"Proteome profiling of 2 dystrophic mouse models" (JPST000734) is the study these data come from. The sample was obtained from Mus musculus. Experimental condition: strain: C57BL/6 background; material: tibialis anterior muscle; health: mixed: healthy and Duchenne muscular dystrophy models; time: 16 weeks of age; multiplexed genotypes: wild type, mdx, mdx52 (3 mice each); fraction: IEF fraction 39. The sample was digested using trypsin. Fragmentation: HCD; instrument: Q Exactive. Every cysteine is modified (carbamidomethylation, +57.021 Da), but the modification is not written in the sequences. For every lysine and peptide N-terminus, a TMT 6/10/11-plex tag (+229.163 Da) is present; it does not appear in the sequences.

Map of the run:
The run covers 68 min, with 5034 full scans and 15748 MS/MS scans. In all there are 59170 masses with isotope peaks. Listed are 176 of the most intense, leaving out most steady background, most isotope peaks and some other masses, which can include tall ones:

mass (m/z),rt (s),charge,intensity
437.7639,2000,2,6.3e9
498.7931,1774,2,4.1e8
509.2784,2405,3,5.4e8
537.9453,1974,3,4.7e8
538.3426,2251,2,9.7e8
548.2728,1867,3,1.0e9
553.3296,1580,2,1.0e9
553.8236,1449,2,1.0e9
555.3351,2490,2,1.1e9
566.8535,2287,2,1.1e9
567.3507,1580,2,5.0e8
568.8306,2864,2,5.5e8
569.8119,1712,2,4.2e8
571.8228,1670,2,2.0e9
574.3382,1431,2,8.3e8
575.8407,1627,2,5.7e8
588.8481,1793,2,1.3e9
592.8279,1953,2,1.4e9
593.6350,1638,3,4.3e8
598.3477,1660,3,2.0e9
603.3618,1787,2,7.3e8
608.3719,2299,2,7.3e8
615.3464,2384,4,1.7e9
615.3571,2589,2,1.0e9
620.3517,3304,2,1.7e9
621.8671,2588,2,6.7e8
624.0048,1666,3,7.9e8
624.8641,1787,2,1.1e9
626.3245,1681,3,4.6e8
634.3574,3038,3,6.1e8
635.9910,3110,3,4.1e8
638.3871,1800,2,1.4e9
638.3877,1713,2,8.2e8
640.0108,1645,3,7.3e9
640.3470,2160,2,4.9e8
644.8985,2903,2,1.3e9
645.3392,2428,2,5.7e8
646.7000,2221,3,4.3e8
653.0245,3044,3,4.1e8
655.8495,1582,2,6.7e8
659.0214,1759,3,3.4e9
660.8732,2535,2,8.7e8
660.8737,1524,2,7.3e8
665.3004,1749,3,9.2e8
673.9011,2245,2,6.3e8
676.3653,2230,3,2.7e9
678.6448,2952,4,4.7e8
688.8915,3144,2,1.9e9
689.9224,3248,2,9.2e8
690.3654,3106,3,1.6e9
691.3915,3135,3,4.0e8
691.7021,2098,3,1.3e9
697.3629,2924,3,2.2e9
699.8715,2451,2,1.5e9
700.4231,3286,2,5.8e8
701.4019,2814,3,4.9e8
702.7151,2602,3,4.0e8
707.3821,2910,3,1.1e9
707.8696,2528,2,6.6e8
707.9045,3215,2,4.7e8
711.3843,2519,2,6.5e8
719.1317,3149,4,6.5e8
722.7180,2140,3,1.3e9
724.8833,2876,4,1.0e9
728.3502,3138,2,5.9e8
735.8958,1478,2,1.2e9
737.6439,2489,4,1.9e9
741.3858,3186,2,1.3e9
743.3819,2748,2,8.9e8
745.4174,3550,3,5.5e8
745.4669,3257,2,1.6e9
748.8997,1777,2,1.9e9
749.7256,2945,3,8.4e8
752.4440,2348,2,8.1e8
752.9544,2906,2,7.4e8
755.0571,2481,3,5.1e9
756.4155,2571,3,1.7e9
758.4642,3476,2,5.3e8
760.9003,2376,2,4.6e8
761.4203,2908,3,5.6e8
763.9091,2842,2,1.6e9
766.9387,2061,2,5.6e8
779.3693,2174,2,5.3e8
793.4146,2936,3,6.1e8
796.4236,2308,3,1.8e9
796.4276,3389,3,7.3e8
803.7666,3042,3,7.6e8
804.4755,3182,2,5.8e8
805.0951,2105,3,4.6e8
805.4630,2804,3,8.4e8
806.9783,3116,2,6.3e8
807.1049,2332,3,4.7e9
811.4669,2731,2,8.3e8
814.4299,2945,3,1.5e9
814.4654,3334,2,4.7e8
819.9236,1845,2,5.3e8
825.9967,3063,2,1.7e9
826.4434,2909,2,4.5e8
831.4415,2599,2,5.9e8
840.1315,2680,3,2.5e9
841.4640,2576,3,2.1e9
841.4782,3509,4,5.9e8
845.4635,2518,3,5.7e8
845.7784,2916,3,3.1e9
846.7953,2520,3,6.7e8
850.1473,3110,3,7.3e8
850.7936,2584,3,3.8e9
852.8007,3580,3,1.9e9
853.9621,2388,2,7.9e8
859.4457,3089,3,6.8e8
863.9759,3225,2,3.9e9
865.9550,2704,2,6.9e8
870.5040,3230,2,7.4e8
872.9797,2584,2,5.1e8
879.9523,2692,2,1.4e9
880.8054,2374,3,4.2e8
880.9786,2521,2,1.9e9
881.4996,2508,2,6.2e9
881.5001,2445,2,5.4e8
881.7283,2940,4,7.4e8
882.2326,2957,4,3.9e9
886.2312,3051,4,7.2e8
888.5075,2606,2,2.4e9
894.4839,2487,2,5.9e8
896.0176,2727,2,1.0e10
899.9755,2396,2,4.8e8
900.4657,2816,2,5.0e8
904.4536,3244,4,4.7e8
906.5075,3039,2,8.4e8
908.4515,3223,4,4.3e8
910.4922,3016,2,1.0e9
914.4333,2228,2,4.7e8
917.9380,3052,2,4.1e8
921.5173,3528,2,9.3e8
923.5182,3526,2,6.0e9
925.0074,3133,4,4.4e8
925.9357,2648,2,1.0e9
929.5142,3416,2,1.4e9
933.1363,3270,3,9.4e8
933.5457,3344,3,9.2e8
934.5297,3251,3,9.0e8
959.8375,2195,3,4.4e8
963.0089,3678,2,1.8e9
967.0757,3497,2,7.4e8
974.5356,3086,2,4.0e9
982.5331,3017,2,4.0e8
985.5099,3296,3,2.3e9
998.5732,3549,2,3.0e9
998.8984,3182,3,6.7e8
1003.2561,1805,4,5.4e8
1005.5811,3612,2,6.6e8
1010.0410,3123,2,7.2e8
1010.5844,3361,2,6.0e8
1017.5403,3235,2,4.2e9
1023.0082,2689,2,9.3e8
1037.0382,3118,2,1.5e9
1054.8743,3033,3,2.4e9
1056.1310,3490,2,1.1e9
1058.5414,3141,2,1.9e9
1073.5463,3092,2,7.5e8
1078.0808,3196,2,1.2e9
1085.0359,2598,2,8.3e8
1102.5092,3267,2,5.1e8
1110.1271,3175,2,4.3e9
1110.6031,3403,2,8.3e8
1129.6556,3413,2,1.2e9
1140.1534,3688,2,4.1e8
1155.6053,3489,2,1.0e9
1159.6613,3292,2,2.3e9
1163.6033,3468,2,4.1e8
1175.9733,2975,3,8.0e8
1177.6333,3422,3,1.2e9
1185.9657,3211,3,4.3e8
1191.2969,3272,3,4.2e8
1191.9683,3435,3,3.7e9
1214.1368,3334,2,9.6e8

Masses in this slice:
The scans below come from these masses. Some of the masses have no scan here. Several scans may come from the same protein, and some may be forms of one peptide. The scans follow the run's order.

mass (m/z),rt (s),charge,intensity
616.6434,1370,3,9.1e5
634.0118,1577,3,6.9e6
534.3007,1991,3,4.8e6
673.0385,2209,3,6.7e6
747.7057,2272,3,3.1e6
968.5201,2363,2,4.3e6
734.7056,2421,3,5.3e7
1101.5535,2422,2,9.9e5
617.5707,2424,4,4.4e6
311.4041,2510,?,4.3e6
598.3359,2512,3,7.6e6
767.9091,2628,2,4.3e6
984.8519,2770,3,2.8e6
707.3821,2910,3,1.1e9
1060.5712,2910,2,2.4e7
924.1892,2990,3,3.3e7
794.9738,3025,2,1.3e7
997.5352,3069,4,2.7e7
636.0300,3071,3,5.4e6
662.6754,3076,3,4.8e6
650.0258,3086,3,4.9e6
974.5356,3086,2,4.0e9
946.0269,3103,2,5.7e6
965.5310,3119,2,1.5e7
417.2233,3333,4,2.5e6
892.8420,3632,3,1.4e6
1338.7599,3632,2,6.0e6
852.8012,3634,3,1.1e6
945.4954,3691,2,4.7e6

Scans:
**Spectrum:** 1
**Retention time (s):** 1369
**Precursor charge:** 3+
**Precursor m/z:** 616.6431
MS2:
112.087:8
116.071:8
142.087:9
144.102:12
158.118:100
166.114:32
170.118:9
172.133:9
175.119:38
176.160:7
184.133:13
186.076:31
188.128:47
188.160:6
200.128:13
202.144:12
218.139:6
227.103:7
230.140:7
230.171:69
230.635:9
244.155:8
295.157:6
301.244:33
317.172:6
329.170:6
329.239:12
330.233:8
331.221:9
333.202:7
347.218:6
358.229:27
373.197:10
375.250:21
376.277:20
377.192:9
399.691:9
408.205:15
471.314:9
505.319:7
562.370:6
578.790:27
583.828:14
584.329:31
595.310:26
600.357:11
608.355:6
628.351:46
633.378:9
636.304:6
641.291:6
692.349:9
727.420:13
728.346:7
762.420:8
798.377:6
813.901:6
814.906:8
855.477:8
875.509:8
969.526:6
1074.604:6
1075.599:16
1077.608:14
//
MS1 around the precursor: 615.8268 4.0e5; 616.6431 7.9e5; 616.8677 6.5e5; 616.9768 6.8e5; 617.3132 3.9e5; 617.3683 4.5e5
Best hit: VM[Oxidation]TDVAGNPEEERR, probability 0.99
From: SWI/SNF-related matrix-associated actin-dependent regulator of chromatin subfamily D member 3 (Smarcd3, Q6P9Z1)
Labelled peaks: {"112.087": "R-NH3 immonium", "166.114": "y2^2", "175.119": "y1", "230.171": "whole tag", "230.635": "y3^2", "295.157": "y4^2", "301.244": "a1", "329.239": "b1", "331.221": "y2", "399.691": "y6-NH3^2", "408.205": "y6^2", "578.790": "y10^2", "595.310": "p-CH4SO^3", "628.351": "b4-CH4SO", "636.304": "y11^2", "641.291": "int(PEEER)", "692.349": "b4", "727.420": "b5-CH4SO", "798.377": "y6-NH3", "855.477": "b7-CH4SO", "969.526": "b8-CH4SO"}

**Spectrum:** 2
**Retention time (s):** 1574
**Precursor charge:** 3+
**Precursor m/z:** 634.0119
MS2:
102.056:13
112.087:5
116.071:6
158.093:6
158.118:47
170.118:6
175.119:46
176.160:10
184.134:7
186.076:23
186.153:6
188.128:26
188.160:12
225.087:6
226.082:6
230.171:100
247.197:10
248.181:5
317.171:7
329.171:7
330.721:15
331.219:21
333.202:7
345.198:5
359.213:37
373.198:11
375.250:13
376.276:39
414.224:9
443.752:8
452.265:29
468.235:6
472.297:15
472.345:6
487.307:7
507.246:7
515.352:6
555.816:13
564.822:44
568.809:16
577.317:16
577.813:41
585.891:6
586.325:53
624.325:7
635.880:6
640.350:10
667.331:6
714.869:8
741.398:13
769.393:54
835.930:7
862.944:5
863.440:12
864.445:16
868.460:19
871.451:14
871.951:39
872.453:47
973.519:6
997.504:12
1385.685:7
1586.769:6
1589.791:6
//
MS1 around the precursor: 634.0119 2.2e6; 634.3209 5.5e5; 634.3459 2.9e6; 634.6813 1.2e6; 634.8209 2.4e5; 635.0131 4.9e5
Best hit: ELE[Dehydrated]GEVENEQKR, probability 0.75; alternatively ELEGE[Dehydrated]VENEQKR, probability 0.10
The fragments leave the site open.
From: Myosin-1 (Myh1, Q5SX40) (or a close relative)
Labelled peaks (best match): {"102.056": "E immonium", "112.087": "R-NH3 immonium", "158.093": "y1-NH3", "175.119": "y1", "230.171": "whole tag", "330.721": "y3^2", "331.219": "a1", "359.213": "b1", "443.752": "y5-NH3^2", "452.265": "y5^2", "472.297": "b2", "515.352": "y2-NH3", "640.350": "b4", "714.869": "y10^2", "741.398": "a5", "769.393": "b5", "868.460": "b6", "997.504": "b7"}

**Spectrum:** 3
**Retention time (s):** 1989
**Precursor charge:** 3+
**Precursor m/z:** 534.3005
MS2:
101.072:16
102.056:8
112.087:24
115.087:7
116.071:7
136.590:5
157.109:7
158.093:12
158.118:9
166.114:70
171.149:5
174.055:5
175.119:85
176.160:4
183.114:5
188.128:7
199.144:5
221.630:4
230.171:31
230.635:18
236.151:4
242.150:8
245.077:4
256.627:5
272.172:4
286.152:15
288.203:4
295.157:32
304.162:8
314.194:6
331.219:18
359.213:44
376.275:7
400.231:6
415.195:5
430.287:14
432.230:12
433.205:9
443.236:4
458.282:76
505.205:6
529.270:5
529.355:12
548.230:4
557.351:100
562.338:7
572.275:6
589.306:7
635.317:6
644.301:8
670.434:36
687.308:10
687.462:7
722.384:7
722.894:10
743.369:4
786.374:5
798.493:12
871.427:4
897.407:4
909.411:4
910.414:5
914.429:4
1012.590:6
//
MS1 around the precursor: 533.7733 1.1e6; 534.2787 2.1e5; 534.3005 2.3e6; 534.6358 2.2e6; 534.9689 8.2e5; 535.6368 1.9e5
Best hit: EVVLQVDEERR, probability 0.99
From: Myosin-14 (Myh14, Q6URW6)
Labelled peaks: {"101.072": "Q immonium", "102.056": "E immonium", "112.087": "R-NH3 immonium", "157.109": "y1-H2O", "158.093": "y1-NH3", "166.114": "y2^2", "171.149": "int(VV-CO)", "175.119": "y1", "199.144": "int(VV)", "221.630": "y3-H2O^2", "230.171": "whole tag", "230.635": "y3^2", "242.150": "int(LQ)", "245.077": "int(DE)", "286.152": "y4-H2O^2", "295.157": "y4^2", "314.194": "y2-NH3", "331.219": "y2", "359.213": "b1", "415.195": "int(EER)", "430.287": "a2", "443.236": "y3-NH3", "458.282": "b2", "529.355": "a3", "557.351": "b3", "572.275": "y4-NH3", "589.306": "y4", "670.434": "b4", "687.308": "y5-NH3", "786.374": "y6-NH3", "798.493": "b5", "914.429": "y7-NH3", "1012.590": "b7"}

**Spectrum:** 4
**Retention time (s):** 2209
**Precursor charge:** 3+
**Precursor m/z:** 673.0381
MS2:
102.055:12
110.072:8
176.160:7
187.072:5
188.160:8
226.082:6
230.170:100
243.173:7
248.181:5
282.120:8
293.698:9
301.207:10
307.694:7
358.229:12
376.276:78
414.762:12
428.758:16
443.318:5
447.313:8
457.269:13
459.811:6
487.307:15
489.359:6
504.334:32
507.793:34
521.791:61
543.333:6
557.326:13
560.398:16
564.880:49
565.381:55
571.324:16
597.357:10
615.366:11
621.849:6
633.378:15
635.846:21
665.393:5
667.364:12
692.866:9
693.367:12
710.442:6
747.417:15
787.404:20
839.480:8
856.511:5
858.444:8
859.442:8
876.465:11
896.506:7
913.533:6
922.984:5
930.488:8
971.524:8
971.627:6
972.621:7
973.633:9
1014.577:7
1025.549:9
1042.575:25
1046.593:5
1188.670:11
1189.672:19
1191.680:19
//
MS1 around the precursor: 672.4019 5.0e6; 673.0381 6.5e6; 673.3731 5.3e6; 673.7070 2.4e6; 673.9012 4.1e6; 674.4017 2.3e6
Best hit: VRELEGEVENEQK, probability 0.99
From: Myosin-1 (Myh1, Q5SX40) (or a close relative)
Labelled peaks: {"102.055": "E immonium", "187.072": "int(EG)", "230.170": "whole tag", "243.173": "b2^2", "307.694": "b3^2", "376.276": "y1", "428.758": "b5^2", "457.269": "b6^2", "487.307": "y2-NH3", "504.334": "y2", "521.791": "b7^2", "571.324": "b8^2", "597.357": "b3-NH3", "615.366": "y3-H2O", "633.378": "y3", "635.846": "b9^2", "667.364": "p-NH3^3", "692.866": "b10^2", "693.367": "b10^2 iso1", "710.442": "b4-NH3", "747.417": "y4", "839.480": "b5-NH3", "856.511": "b5", "858.444": "y5-H2O", "859.442": "y5-NH3", "876.465": "y5", "896.506": "b6-NH3", "913.533": "b6", "1014.577": "a7", "1025.549": "b7-NH3", "1042.575": "b7"}

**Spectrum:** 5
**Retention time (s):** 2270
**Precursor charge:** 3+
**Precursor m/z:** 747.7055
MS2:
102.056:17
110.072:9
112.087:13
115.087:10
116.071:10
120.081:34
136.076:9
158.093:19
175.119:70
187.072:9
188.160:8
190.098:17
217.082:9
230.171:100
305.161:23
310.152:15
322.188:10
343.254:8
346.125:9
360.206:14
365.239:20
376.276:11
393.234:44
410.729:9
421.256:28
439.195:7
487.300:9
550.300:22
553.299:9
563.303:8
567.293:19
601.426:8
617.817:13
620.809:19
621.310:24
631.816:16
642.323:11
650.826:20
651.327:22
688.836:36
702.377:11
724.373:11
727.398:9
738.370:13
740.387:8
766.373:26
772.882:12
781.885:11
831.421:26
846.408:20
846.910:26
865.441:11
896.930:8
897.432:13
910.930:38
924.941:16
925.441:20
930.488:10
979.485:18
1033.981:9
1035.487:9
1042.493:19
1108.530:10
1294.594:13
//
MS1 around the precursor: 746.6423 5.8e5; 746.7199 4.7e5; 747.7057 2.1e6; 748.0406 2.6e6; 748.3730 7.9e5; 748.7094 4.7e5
Best hit: YP[Oxidation]GREVGEENVSEEVFR, probability 0.75
From: Histidine-rich calcium-binding protein (Hrc, Q9WVE4), if the peptide is right
Labelled peaks: {"102.056": "E immonium", "112.087": "R-NH3 immonium", "120.081": "F immonium", "136.076": "Y immonium", "158.093": "y1-NH3", "175.119": "y1", "187.072": "int(GE)", "217.082": "int(SE)", "230.171": "whole tag", "305.161": "y2-NH3", "322.188": "y2", "346.125": "int(SEE)", "360.206": "b4^2", "365.239": "a1", "393.234": "b1", "421.256": "y3", "550.300": "y4", "563.303": "b3", "567.293": "b8^2", "631.816": "b9^2", "688.836": "b10^2", "702.377": "b4-NH3", "738.370": "b11^2", "766.373": "y6", "772.882": "b12-H2O^2", "781.885": "b12^2", "831.421": "b5-NH3", "846.408": "b13^2", "846.910": "b13^2 iso1", "865.441": "y7", "910.930": "b14^2", "924.941": "y16^2", "925.441": "y16^2 iso1", "930.488": "b6-NH3", "979.485": "y8", "1108.530": "y9", "1294.594": "y11"}

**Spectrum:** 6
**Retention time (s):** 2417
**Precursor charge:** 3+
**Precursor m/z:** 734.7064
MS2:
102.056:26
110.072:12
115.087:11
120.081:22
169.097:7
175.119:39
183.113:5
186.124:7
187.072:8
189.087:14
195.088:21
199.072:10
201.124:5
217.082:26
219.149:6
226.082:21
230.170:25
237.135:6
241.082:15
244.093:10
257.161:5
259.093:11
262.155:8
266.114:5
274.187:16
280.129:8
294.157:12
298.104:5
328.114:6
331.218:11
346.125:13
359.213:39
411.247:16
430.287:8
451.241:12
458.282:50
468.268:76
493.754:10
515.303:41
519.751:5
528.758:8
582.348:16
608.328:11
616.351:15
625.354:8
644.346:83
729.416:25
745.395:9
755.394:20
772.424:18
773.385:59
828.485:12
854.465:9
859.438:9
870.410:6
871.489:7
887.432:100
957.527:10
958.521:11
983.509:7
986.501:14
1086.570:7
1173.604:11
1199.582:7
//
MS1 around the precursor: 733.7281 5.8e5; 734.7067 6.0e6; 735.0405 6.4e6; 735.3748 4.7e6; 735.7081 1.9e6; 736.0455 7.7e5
Best hit: EVGEENVSEEVFR[Deamidated]GHVR, probability 0.90
From: Histidine-rich calcium-binding protein (Hrc, Q9WVE4)
Labelled peaks: {"102.056": "E immonium", "110.072": "H immonium", "120.081": "F immonium", "175.119": "y1", "187.072": "int(GE)", "189.087": "int(SE-CO)", "195.088": "int(GH)", "199.072": "int(SE-H2O)", "217.082": "int(SE)", "226.082": "int(EN-H2O)", "230.170": "whole tag", "237.135": "int(HV)", "241.082": "int(EE-H2O)", "244.093": "int(EN)", "257.161": "y2-NH3", "259.093": "int(EE)", "274.187": "y2", "294.157": "int(GHV)", "328.114": "int(SEE-H2O)", "331.218": "a1", "346.125": "int(SEE)", "359.213": "b1", "411.247": "y3", "430.287": "a2", "451.241": "y4-NH3", "458.282": "b2", "468.268": "y4", "515.303": "b3", "608.328": "y5-NH3", "616.351": "a4", "625.354": "y5", "644.346": "b4", "745.395": "a5", "755.394": "y6-NH3", "772.424": "y6", "773.385": "b5", "854.465": "y7-NH3", "859.438": "a6", "870.410": "b6-NH3", "871.489": "y7", "887.432": "b6", "983.509": "y8-NH3", "986.501": "b7", "1199.582": "y10-NH3"}

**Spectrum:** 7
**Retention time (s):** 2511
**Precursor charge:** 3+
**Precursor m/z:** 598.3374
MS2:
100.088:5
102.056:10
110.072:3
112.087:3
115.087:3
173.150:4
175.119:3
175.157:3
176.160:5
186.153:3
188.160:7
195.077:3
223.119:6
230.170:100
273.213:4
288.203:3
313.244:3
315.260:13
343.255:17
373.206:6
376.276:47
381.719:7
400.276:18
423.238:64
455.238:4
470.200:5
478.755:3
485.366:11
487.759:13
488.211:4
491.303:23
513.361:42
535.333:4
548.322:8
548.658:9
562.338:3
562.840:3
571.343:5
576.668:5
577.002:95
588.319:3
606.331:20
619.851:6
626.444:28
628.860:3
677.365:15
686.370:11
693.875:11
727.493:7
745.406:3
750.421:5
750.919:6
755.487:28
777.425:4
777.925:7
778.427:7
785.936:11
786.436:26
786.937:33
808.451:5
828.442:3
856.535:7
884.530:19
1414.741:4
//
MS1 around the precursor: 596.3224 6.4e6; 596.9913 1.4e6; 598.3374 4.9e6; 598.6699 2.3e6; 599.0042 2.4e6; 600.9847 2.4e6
Best hit: LGLLEEM[Oxidation]RDDK, probability 0.99
From: Myosin-1 (Myh1, Q5SX40) (or a close relative)
Labelled peaks: {"102.056": "E immonium", "112.087": "R-NH3 immonium", "230.170": "whole tag", "315.260": "a1", "343.255": "b1", "373.206": "y4-NH3^2", "376.276": "y1", "381.719": "y4^2", "400.276": "b2", "423.238": "y5-CH4SO^2", "455.238": "y5^2", "485.366": "a3", "491.303": "y2", "513.361": "b3", "577.002": "p-CH4SO^3", "588.319": "y3-H2O", "606.331": "y3", "626.444": "b4", "727.493": "a5", "745.406": "y4-NH3", "755.487": "b5", "856.535": "a6", "884.530": "b6"}

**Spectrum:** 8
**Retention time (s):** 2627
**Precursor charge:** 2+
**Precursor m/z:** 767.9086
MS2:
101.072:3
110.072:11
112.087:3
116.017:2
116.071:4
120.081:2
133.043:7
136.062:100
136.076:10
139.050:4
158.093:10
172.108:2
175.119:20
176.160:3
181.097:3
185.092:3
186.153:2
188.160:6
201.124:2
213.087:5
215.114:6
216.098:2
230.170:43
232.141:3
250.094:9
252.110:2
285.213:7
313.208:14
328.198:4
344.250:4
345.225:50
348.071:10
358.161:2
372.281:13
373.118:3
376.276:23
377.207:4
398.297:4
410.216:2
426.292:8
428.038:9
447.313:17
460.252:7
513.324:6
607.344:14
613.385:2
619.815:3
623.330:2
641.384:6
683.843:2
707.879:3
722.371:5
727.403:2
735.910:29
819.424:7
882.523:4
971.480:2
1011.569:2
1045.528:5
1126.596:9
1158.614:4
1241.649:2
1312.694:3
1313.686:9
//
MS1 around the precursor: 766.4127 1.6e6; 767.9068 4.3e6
Best hit: M[Oxidation]ISQQLEDLGR, probability 0.99
From: Utrophin (Utrn, E9Q6R7)
Labelled peaks: {"101.072": "Q immonium", "112.087": "R-NH3 immonium", "158.093": "y1-NH3", "175.119": "y1", "215.114": "y2-NH3", "230.170": "whole tag", "232.141": "y2", "328.198": "y3-NH3", "345.225": "y3", "377.207": "b1", "426.292": "b2-CH4SO", "460.252": "y4", "513.324": "b3-CH4SO", "641.384": "b4-CH4SO", "735.910": "p-CH4SO^2", "882.523": "b6-CH4SO", "1011.569": "b7-CH4SO", "1045.528": "y9", "1126.596": "b8-CH4SO", "1158.614": "y10"}

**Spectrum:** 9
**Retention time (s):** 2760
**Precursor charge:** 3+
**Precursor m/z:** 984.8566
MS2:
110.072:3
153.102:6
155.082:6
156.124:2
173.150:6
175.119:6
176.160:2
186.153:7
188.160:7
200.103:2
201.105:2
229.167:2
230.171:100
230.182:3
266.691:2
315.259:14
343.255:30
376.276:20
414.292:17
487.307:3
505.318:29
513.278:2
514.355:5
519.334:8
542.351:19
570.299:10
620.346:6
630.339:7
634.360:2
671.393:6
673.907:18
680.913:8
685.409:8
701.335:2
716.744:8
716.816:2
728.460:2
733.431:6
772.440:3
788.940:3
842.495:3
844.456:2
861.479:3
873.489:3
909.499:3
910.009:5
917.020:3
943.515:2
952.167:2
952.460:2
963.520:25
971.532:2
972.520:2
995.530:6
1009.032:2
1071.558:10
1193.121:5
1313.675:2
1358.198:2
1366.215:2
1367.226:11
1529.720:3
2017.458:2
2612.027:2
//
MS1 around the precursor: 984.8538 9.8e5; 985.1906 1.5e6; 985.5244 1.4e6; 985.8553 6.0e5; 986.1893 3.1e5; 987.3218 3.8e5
Best hit: LAQE[Methyl]STM[Oxidation]DVE[Methyl]NDKQQLDEK, probability 0.70; alternatively LAQE[Methyl]STM[Oxidation]DVEND[Methyl]KQQLDEK, probability 0.15
The fragments leave the site open.
From: Myosin-1 (Myh1, Q5SX40)
Labelled peaks (best match): {"230.171": "whole tag", "315.259": "a1", "343.255": "b1", "376.276": "y1", "414.292": "b2", "487.307": "y2-H2O", "505.318": "y2", "514.355": "a3", "542.351": "b3", "620.346": "y3", "673.907": "y7^2", "685.409": "b4", "733.431": "y4", "772.440": "b5", "844.456": "y5-NH3", "873.489": "b6", "909.499": "y11^2", "963.520": "p-CH4SO^3", "971.532": "y6-H2O", "972.520": "y6-NH3", "1071.558": "b8-CH4SO", "1313.675": "b10-CH4SO"}

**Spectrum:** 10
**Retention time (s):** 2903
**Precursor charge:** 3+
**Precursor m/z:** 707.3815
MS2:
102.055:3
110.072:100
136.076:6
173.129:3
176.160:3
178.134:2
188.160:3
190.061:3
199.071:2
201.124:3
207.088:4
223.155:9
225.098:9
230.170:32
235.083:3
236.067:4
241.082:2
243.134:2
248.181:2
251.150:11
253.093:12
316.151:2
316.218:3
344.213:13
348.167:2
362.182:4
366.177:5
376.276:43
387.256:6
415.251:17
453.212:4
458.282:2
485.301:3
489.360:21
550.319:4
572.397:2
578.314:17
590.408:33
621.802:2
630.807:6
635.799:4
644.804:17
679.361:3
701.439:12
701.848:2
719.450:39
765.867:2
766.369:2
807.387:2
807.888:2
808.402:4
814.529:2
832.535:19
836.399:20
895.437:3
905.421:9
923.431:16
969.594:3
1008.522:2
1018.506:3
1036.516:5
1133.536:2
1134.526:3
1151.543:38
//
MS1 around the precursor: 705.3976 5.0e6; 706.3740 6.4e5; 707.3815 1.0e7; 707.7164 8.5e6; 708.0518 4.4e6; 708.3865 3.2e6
Best hit: NAYEESLDHLETLK, probability 0.99
From: Myosin-1 (Myh1, Q5SX40)
Labelled peaks: {"102.055": "E immonium", "110.072": "H immonium", "136.076": "Y immonium", "173.129": "int(SL-CO)", "201.124": "int(SL)", "223.155": "int(HL-CO)", "225.098": "int(DH-CO)", "230.170": "whole tag", "243.134": "int(LE)", "251.150": "int(HL)", "253.093": "int(DH)", "316.151": "int(SLD)", "316.218": "a1", "344.213": "b1", "366.177": "int(LDH)", "376.276": "y1", "387.256": "a2", "415.251": "b2", "453.212": "int(SLDH)", "485.301": "y6^2", "489.360": "y2", "550.319": "a3", "572.397": "y3-H2O", "578.314": "b3", "590.408": "y3", "635.799": "b9-H2O^2", "644.804": "b9^2", "701.439": "y4-H2O", "719.450": "y4", "765.867": "b11^2", "766.369": "b11^2 iso1", "807.387": "b12-H2O^2", "807.888": "b12-H2O^2 iso1", "808.402": "a5", "814.529": "y5-H2O", "832.535": "y5", "836.399": "b5", "895.437": "a6", "905.421": "b6-H2O", "923.431": "b6", "969.594": "y6", "1008.522": "a7", "1018.506": "b7-H2O", "1036.516": "b7", "1133.536": "b8-H2O", "1134.526": "b8-NH3", "1151.543": "b8"}

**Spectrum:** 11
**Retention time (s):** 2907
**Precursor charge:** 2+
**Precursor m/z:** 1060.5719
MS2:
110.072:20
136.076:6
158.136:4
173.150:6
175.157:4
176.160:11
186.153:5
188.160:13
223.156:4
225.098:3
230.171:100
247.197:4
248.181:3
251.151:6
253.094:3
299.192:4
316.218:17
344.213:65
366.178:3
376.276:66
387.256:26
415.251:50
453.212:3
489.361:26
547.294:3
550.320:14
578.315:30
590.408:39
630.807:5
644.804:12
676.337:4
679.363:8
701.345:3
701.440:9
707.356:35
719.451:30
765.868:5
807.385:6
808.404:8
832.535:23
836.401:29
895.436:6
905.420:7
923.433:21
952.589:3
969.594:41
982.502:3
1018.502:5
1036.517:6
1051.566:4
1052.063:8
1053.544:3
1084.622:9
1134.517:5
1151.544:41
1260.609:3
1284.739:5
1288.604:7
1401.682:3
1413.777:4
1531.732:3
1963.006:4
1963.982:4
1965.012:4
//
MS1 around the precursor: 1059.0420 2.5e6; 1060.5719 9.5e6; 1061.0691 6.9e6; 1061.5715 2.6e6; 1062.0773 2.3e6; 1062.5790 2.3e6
Same neutral mass as scan 10, at another charge and at about the same time. Recurring here: that scan's b9^2, b11^2, y1, y2, y3, y4, y5 and y6.
Best hit: NAYEESLDHLETLK, probability 0.99
From: Myosin-1 (Myh1, Q5SX40)
Labelled peaks: {"110.072": "H immonium", "136.076": "Y immonium", "223.156": "int(HL-CO)", "225.098": "int(DH-CO)", "230.171": "whole tag", "251.151": "int(HL)", "253.094": "int(DH)", "316.218": "a1", "344.213": "b1", "366.178": "int(LDH)", "376.276": "y1", "387.256": "a2", "415.251": "b2", "453.212": "int(SLDH)", "489.361": "y2", "550.320": "a3", "578.315": "b3", "590.408": "y3", "644.804": "b9^2", "679.363": "a4", "701.345": "b10^2", "701.440": "y4-H2O", "707.356": "b4", "719.451": "y4", "765.868": "b11^2", "807.385": "b12-H2O^2", "808.404": "a5", "832.535": "y5", "836.401": "b5", "895.436": "a6", "905.420": "b6-H2O", "923.433": "b6", "969.594": "y6", "1018.502": "b7-H2O", "1036.517": "b7", "1051.566": "p-H2O^2", "1052.063": "p-NH3^2", "1084.622": "y7", "1134.517": "b8-NH3", "1151.544": "b8", "1260.609": "a9", "1284.739": "y9", "1288.604": "b9", "1401.682": "b10", "1413.777": "y10"}

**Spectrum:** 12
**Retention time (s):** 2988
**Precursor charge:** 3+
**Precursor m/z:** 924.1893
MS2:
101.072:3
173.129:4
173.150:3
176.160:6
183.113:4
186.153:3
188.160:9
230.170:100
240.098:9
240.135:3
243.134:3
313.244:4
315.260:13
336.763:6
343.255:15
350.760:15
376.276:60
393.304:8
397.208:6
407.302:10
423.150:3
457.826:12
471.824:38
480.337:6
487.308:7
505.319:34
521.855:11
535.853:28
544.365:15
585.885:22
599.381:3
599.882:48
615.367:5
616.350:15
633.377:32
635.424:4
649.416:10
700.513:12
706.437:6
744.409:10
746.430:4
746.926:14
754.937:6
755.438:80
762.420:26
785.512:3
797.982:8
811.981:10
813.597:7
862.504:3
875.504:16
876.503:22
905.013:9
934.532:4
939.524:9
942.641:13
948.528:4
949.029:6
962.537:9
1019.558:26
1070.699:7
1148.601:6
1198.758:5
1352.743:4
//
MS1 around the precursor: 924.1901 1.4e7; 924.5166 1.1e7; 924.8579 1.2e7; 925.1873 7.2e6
Best hit: IKLEQQVD[Dehydrated]DLEGSLEQEK, probability 0.45; alternatively IKLEQQVDD[Dehydrated]LEGSLEQEK, probability 0.45
The fragments leave the site open.
From: Myosin-1 (Myh1, Q5SX40) (or a close relative)
Labelled peaks (best match): {"101.072": "Q immonium", "230.170": "whole tag", "243.134": "int(LE)", "315.260": "a1", "343.255": "b1", "350.760": "b2^2", "376.276": "y1", "407.302": "b3^2", "471.824": "b4^2", "487.308": "y2-H2O", "505.319": "y2", "535.853": "b5^2", "599.882": "b6^2", "615.367": "y3-H2O", "616.350": "y3-NH3", "633.377": "y3", "649.416": "b7^2", "700.513": "b2", "744.409": "y4-H2O", "746.430": "b9-H2O^2", "746.926": "b9-NH3^2", "755.438": "b9^2", "762.420": "y4", "811.981": "b10^2", "813.597": "b3", "875.504": "y5", "876.503": "b11^2", "905.013": "b12^2", "939.524": "b13-H2O^2", "942.641": "b4", "948.528": "b13^2", "949.029": "b13^2 iso1", "962.537": "y6", "1019.558": "y7", "1070.699": "b5", "1148.601": "y8", "1198.758": "b6"}

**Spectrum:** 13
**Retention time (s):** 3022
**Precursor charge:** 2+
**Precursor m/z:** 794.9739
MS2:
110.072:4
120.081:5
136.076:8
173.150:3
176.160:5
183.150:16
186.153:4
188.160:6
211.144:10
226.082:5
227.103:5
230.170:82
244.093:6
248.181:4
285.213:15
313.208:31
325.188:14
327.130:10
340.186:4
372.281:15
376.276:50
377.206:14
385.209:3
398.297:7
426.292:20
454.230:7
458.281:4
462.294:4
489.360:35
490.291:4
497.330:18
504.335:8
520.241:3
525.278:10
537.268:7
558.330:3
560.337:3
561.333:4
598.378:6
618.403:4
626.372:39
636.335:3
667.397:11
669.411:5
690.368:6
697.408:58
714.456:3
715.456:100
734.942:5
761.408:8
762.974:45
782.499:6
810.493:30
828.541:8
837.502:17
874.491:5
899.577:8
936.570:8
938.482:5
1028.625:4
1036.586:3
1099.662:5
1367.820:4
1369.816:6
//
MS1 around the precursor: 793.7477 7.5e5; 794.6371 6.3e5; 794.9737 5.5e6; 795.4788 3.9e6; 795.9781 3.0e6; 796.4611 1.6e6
Best hit: M[Oxidation]IAEAIPELK, probability 0.99
From: Malate dehydrogenase, mitochondrial (Mdh2, P08249)
Labelled peaks: {"230.170": "whole tag", "340.186": "int(IPE)", "376.276": "y1", "377.206": "b1", "385.209": "int(IAEA)", "426.292": "b2-CH4SO", "462.294": "a2", "489.360": "y2", "490.291": "b2", "497.330": "b3-CH4SO", "561.333": "b3", "618.403": "y3", "626.372": "b4-CH4SO", "690.368": "b4", "697.408": "b5-CH4SO", "715.456": "y4", "761.408": "b5", "762.974": "p-CH4SO^2", "810.493": "b6-CH4SO", "828.541": "y5", "874.491": "b6", "899.577": "y6", "1028.625": "y7", "1036.586": "b8-CH4SO", "1099.662": "y8"}

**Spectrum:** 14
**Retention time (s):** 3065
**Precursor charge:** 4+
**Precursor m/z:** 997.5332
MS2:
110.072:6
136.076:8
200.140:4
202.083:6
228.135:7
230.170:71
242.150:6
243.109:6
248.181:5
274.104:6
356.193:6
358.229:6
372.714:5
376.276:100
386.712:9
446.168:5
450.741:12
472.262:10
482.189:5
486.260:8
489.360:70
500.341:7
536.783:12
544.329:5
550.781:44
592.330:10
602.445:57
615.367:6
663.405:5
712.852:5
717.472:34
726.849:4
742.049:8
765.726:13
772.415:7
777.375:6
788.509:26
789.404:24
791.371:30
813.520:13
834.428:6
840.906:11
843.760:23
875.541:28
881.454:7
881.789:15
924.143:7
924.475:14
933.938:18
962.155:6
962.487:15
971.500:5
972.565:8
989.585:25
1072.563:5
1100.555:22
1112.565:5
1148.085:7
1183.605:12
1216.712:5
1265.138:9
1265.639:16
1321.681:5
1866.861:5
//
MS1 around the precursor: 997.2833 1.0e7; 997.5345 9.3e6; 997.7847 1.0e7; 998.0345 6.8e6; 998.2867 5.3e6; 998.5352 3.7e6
Best hit: unidentified

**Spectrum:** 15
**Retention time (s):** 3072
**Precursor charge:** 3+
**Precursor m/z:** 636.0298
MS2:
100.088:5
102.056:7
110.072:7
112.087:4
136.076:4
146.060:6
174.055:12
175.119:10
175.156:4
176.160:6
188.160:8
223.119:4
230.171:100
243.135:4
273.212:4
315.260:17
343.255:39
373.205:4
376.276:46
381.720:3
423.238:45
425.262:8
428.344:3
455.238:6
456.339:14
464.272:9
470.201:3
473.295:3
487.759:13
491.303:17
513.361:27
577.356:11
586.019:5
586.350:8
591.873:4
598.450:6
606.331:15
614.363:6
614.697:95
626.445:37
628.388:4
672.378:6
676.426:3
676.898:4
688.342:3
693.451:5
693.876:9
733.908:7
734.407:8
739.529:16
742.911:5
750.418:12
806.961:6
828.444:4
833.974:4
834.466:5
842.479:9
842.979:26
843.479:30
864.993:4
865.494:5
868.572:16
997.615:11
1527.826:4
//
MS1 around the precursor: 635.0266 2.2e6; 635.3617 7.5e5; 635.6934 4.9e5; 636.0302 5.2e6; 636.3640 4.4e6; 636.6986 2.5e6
Relative to scan 7, the neutral mass is about 113.08 Da heavier. The peaks in common include scan 7's b1, y1, y2, y3, y4^2 and y5^2. Moved by the same mass: scan 7's b2 to 513.361 (b3 here), b3 to 626.445 (b4 here), b4 to 739.529 (b5 here), b5 to 868.572 (b6 here), b6 to 997.615 (b7 here).
Best hit: LLGLLEEM[Oxidation]RDDK, probability 0.99
From: Myosin-1 (Myh1, Q5SX40) (or a close relative)
Labelled peaks: {"102.056": "E immonium", "112.087": "R-NH3 immonium", "230.171": "whole tag", "315.260": "a1", "343.255": "b1", "373.205": "y4-NH3^2", "376.276": "y1", "381.720": "y4^2", "423.238": "y5-CH4SO^2", "428.344": "a2", "455.238": "y5^2", "456.339": "b2", "473.295": "y2-H2O", "491.303": "y2", "513.361": "b3", "598.450": "a4", "606.331": "y3", "614.697": "p-CH4SO^3", "626.445": "b4", "739.529": "b5", "868.572": "b6", "997.615": "b7"}

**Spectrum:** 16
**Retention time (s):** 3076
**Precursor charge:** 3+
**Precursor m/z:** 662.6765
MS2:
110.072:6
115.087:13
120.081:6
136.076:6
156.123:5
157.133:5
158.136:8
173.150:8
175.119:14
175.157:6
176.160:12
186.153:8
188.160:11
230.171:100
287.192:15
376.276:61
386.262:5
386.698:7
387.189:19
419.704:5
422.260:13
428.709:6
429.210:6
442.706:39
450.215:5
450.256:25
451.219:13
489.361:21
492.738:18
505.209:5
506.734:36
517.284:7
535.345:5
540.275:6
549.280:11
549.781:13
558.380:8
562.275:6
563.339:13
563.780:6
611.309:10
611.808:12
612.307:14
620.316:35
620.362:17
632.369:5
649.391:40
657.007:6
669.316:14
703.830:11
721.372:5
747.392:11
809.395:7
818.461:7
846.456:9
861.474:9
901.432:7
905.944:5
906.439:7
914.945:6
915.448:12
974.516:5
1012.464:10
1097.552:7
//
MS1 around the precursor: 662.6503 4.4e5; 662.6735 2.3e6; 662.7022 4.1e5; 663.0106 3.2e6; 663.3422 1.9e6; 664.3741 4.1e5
Best hit: GYLGPEQLPDCLK and a calcium ion in place of two protons (+37.947 Da), position not fixed by the fragments, probability 0.90
From: Malate dehydrogenase, mitochondrial (Mdh2, P08249)
Labelled peaks: {"136.076": "Y immonium", "230.171": "whole tag", "287.192": "b1", "376.276": "y1", "422.260": "a2", "450.256": "b2", "489.361": "y2", "535.345": "a3", "563.339": "b3", "620.362": "b4", "632.369": "y3-NH3", "649.391": "y3", "703.830": "y10-NH3^2", "747.392": "y4-NH3", "861.474": "y5", "1012.464": "b7"}

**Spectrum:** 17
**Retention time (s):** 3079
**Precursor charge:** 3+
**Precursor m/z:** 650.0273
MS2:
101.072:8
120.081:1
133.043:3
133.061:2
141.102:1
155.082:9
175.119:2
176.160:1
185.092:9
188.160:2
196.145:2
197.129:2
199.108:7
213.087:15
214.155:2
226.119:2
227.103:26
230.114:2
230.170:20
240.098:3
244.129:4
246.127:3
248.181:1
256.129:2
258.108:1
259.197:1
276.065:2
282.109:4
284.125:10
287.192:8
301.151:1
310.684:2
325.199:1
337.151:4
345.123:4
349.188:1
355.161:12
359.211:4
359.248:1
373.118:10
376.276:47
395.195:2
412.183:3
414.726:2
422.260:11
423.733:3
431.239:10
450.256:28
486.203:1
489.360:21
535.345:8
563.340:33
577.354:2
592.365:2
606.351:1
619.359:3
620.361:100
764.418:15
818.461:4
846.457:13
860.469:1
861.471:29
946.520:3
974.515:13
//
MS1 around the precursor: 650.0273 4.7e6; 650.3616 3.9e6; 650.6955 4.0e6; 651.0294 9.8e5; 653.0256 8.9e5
Against scan 16, this peptide measures about 37.95 Da lighter. Recurring here: scan 16's b1, b2, b3, b4, y1, y2 and y5. Moved by the same mass: scan 16's b7 to 974.515.
Best hit: GYLGPEQLPDCLK, probability 0.99
From: Malate dehydrogenase, mitochondrial (Mdh2, P08249)
Labelled peaks: {"101.072": "Q immonium", "133.043": "C(cam) immonium", "155.082": "int(GP)", "185.092": "int(PD-CO)", "199.108": "int(PE-CO)", "213.087": "int(PD)", "227.103": "int(PE)", "230.114": "int(EQ-CO)", "230.170": "whole tag", "240.098": "int(EQ-H2O)", "258.108": "int(EQ)", "259.197": "a1", "276.065": "int(DC)", "284.125": "int(GPE)", "287.192": "b1", "325.199": "y3^2", "337.151": "int(PEQ-H2O)", "355.161": "int(PEQ)", "359.248": "y1-NH3", "373.118": "int(PDC)", "376.276": "y1", "412.183": "int(GPEQ)", "422.260": "a2", "431.239": "y5^2", "450.256": "b2", "486.203": "int(LPDC)", "489.360": "y2", "535.345": "a3", "563.340": "b3", "592.365": "a4", "620.361": "b4", "764.418": "y4", "818.461": "a6", "846.457": "b6", "861.471": "y5", "946.520": "a7", "974.515": "b7"}

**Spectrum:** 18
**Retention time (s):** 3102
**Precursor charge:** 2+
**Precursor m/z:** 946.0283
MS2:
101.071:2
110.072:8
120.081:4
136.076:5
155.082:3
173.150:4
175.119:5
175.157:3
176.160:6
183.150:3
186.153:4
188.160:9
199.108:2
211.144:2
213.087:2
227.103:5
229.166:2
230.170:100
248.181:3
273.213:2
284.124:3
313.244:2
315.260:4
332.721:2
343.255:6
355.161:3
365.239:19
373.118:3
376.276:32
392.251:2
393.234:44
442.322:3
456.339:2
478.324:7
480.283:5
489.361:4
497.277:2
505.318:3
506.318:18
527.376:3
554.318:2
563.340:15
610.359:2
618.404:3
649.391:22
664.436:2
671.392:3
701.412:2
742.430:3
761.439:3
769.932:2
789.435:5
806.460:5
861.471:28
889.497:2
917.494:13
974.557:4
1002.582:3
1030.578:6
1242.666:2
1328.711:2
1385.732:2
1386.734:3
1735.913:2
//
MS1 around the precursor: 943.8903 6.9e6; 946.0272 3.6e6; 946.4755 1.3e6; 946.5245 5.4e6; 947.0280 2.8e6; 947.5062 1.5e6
Compared with scan 17, the neutral mass is about 57.02 Da lighter. The peaks in common include scan 17's y1, y2 and y5. Shifted by that mass: that scan's b2 to 393.234 (b1 here), b3 to 506.318 (b2 here), b4 to 563.340 (b3 here), b6 to 789.435 (b5 here), b7 to 917.494 (b6 here).
Best hit: YLGPEQLPDCLK, probability 0.99
From: Malate dehydrogenase, mitochondrial (Mdh2, P08249)
Labelled peaks: {"101.071": "Q immonium", "136.076": "Y immonium", "155.082": "int(GP)", "183.150": "int(LP-CO)", "199.108": "int(PE-CO)", "211.144": "int(LP)", "213.087": "int(PD)", "227.103": "int(PE)", "230.170": "whole tag", "284.124": "int(GPE)", "355.161": "int(PEQ)", "365.239": "a1", "373.118": "int(PDC)", "376.276": "y1", "393.234": "b1", "478.324": "a2", "489.361": "y2", "506.318": "b2", "563.340": "b3", "649.391": "y3", "761.439": "a5", "789.435": "b5", "861.471": "y5", "889.497": "a6", "917.494": "b6", "974.557": "y6", "1002.582": "a7", "1030.578": "b7", "1242.666": "b9", "1328.711": "y9", "1385.732": "y10", "1386.734": "y10 iso1"}

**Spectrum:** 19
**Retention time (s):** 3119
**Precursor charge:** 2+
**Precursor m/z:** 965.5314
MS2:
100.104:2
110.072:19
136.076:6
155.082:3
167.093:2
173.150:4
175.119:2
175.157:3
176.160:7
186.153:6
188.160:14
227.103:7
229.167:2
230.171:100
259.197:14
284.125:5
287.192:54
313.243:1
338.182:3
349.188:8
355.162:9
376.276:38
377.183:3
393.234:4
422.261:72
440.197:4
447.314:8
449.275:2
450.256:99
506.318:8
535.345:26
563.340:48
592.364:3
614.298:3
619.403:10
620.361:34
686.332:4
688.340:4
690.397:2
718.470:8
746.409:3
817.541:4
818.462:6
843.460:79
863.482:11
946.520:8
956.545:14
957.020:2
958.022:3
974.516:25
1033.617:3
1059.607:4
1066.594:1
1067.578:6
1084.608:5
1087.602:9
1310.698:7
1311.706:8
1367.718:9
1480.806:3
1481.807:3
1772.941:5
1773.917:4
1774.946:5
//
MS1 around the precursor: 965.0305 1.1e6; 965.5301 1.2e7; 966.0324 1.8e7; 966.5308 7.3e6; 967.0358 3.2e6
Compared with scan 17, this peptide measures about 18.01 Da lighter. The peaks in common include that scan's b1, b2, b3, b4, b7 and y1. Shifted by that mass: that scan's y4 to 746.409, y5 to 843.460.
Best hit: GYLGPEQLPD[Dehydrated]CLK, probability 0.85
From: Malate dehydrogenase, mitochondrial (Mdh2, P08249)
Labelled peaks: {"136.076": "Y immonium", "155.082": "int(GP)", "227.103": "int(PE)", "230.171": "whole tag", "259.197": "a1", "284.125": "int(GPE)", "287.192": "b1", "355.162": "int(PEQ)", "376.276": "y1", "422.261": "a2", "450.256": "b2", "535.345": "a3", "563.340": "b3", "592.364": "a4", "620.361": "b4", "746.409": "y4", "843.460": "y5", "946.520": "a7", "956.545": "y6", "957.020": "p-NH3^2", "974.516": "b7", "1059.607": "a8", "1066.594": "y7-H2O", "1067.578": "y7-NH3", "1084.608": "y7", "1087.602": "b8", "1310.698": "y9", "1311.706": "y9 iso1", "1367.718": "y10", "1480.806": "y11", "1481.807": "y11 iso1"}

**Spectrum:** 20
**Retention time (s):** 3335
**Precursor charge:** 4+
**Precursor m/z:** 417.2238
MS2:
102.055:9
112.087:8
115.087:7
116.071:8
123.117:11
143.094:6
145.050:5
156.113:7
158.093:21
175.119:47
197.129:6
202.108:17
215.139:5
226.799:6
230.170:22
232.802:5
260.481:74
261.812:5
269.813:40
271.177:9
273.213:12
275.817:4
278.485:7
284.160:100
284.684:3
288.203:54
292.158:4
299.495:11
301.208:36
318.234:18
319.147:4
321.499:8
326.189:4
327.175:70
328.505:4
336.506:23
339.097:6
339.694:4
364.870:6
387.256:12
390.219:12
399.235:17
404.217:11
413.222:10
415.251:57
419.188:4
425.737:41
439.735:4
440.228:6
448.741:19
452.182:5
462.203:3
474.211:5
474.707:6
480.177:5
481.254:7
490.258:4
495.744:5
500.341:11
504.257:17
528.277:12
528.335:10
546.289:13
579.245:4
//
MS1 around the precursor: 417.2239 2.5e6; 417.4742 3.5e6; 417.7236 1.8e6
Best hit: ANLLQAEIEELR + a calcium ion in place of two protons (+37.947 Da) (site open), probability 0.90
From: Myosin-1 (Myh1, Q5SX40) (or a close relative)
Labelled peaks: {"102.055": "E immonium", "112.087": "R-NH3 immonium", "158.093": "y1-NH3", "175.119": "y1", "230.170": "whole tag", "271.177": "y2-NH3", "273.213": "a1", "288.203": "y2", "301.208": "b1", "387.256": "a2", "399.235": "y3-H2O", "415.251": "b2", "480.177": "int(LQAE[Cation:Ca])", "500.341": "a3", "528.277": "y4-H2O", "528.335": "b3", "546.289": "y4"}

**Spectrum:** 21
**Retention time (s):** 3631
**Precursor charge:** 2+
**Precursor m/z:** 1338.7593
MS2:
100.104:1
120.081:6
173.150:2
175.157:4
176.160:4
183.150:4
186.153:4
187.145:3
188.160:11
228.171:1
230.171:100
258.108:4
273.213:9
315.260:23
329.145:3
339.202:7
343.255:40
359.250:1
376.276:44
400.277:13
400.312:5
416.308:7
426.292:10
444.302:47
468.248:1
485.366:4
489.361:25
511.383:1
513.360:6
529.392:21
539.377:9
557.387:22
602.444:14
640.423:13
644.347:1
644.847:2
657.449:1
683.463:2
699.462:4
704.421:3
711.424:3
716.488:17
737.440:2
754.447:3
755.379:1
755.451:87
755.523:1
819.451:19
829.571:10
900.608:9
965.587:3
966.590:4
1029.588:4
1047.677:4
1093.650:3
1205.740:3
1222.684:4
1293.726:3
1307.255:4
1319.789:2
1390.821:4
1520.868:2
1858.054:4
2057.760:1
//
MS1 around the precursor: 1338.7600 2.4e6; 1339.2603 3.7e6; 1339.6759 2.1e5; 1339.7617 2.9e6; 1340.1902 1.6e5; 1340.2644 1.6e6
Best hit: LTIM[Oxidation]DPLQEANGTFALNLLK, probability 0.99
From: Serpin B6 (Serpinb6a, F8WIV2)
Labelled peaks: {"120.081": "F immonium", "230.171": "whole tag", "258.108": "int(QE)", "315.260": "a1", "329.145": "int(QEA)", "339.202": "int(PLQ)", "343.255": "b1", "359.250": "y1-NH3", "376.276": "y1", "416.308": "a2", "426.292": "b2-H2O", "444.302": "b2", "468.248": "int(PLQE)", "489.361": "y2", "529.392": "a3", "539.377": "b3-H2O", "557.387": "b3", "602.444": "y3", "640.423": "b4-CH4SO", "699.462": "y4-NH3", "704.421": "b4", "716.488": "y4", "755.451": "b5-CH4SO", "819.451": "b5", "829.571": "y5", "900.608": "y6", "965.587": "b7-CH4SO", "1029.588": "b7", "1047.677": "y7", "1093.650": "b8-CH4SO", "1205.740": "y9", "1222.684": "b9-CH4SO", "1293.726": "b10-CH4SO", "1319.789": "y10", "1390.821": "y11", "1858.054": "y15"}

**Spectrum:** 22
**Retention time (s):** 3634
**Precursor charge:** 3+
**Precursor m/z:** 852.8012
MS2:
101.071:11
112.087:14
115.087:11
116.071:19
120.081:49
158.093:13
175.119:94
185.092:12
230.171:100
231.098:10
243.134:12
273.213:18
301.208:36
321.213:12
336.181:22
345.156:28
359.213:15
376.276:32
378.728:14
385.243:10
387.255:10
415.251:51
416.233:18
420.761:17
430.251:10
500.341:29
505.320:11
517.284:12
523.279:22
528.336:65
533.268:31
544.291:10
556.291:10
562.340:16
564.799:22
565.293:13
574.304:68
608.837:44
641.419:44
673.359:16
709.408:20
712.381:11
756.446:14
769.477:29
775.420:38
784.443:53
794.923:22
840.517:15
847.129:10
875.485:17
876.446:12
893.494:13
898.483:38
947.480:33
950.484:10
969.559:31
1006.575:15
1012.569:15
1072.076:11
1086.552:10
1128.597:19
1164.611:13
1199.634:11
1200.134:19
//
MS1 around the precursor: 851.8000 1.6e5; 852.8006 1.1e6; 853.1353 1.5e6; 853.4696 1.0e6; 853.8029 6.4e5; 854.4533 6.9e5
Relative to scan 20, this peptide measures about 890.52 Da heavier. Recurring here: that scan's b1, b2, b3 and y1.
Best hit: ANLLQAEIEELRATLEQTER, probability 0.99
From: Myosin-1 (Myh1, Q5SX40) (or a close relative)
Labelled peaks: {"101.071": "Q immonium", "112.087": "R-NH3 immonium", "158.093": "y1-NH3", "175.119": "y1", "230.171": "whole tag", "231.098": "int(TE)", "243.134": "int(EI)", "273.213": "a1", "301.208": "b1", "387.255": "a2", "415.251": "b2", "500.341": "a3", "528.336": "b3", "533.268": "y4", "608.837": "y10^2", "641.419": "b4", "673.359": "y11^2", "769.477": "b5", "840.517": "b6", "847.129": "p-NH3^3", "876.446": "y7", "947.480": "y8", "969.559": "b7", "1012.569": "b16^2", "1086.552": "y9-NH3", "1128.597": "y19^2", "1199.634": "y10-NH3"}

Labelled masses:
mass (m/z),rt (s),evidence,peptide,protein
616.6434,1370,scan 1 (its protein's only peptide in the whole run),VM[Oxidation]TDVAGNPEEERR,Smarcd3 (rests on one peptide)
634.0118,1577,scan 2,ELE[Dehydrated]GEVENEQKR (site uncertain),Myh1 (or a close relative)
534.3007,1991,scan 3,EVVLQVDEERR,Myh14
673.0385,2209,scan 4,VRELEGEVENEQK,Myh1 (or a close relative)
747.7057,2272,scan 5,YP[Oxidation]GREVGEENVSEEVFR (uncertain),"Hrc, if the peptide is right"
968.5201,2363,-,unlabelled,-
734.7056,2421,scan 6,EVGEENVSEEVFR[Deamidated]GHVR,Hrc
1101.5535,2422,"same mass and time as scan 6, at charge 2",EVGEENVSEEVFR[Deamidated]GHVR,Hrc
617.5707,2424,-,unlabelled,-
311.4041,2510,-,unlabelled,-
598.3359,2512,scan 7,LGLLEEM[Oxidation]RDDK,Myh1 (or a close relative)
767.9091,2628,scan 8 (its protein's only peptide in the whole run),M[Oxidation]ISQQLEDLGR,Utrn (rests on one peptide)
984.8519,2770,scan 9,LAQE[Methyl]STM[Oxidation]DVE[Methyl]NDKQQLDEK (site uncertain),Myh1
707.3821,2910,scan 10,NAYEESLDHLETLK,Myh1
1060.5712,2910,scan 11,NAYEESLDHLETLK,Myh1
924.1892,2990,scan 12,IKLEQQVD[Dehydrated]DLEGSLEQEK (site uncertain),Myh1 (or a close relative)
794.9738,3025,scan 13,M[Oxidation]IAEAIPELK,Mdh2
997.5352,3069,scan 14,unlabelled,-
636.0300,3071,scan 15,LLGLLEEM[Oxidation]RDDK,Myh1 (or a close relative)
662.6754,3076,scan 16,"GYLGPEQLPDCLK plus a calcium ion in place of two protons (+37.947 Da), site not determined",Mdh2
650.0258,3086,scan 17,GYLGPEQLPDCLK,Mdh2
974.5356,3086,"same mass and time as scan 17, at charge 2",GYLGPEQLPDCLK,Mdh2
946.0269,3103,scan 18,YLGPEQLPDCLK,Mdh2
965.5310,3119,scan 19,GYLGPEQLPD[Dehydrated]CLK,Mdh2
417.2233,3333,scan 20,ANLLQAEIEELR with a calcium ion in place of two protons (+37.947 Da) (unlocalised),Myh1 (or a close relative)
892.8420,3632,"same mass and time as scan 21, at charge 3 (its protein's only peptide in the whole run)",LTIM[Oxidation]DPLQEANGTFALNLLK,Serpinb6a (rests on one peptide)
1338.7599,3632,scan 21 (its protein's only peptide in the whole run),LTIM[Oxidation]DPLQEANGTFALNLLK,Serpinb6a (rests on one peptide)
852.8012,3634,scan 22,ANLLQAEIEELRATLEQTER,Myh1 (or a close relative)
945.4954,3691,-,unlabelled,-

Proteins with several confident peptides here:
- Scans 2, 4, 7, 9, 10, 11, 12, 15, 20 and 22: 9 peptides of Myosin-1 (Myh1, Q5SX40). These scans cover residues 776-787, 1032-1049, 1068-1086, 1493-1506, 1685-1704 and 1826-1839 of its 1942 residues. 7 of the peptides could also come from a close relative.
- Scans 13, 16, 17, 18 and 19: 3 peptides of Malate dehydrogenase, mitochondrial (Mdh2, P08249). These scans cover residues 79-91 and 315-324 of its 338 residues.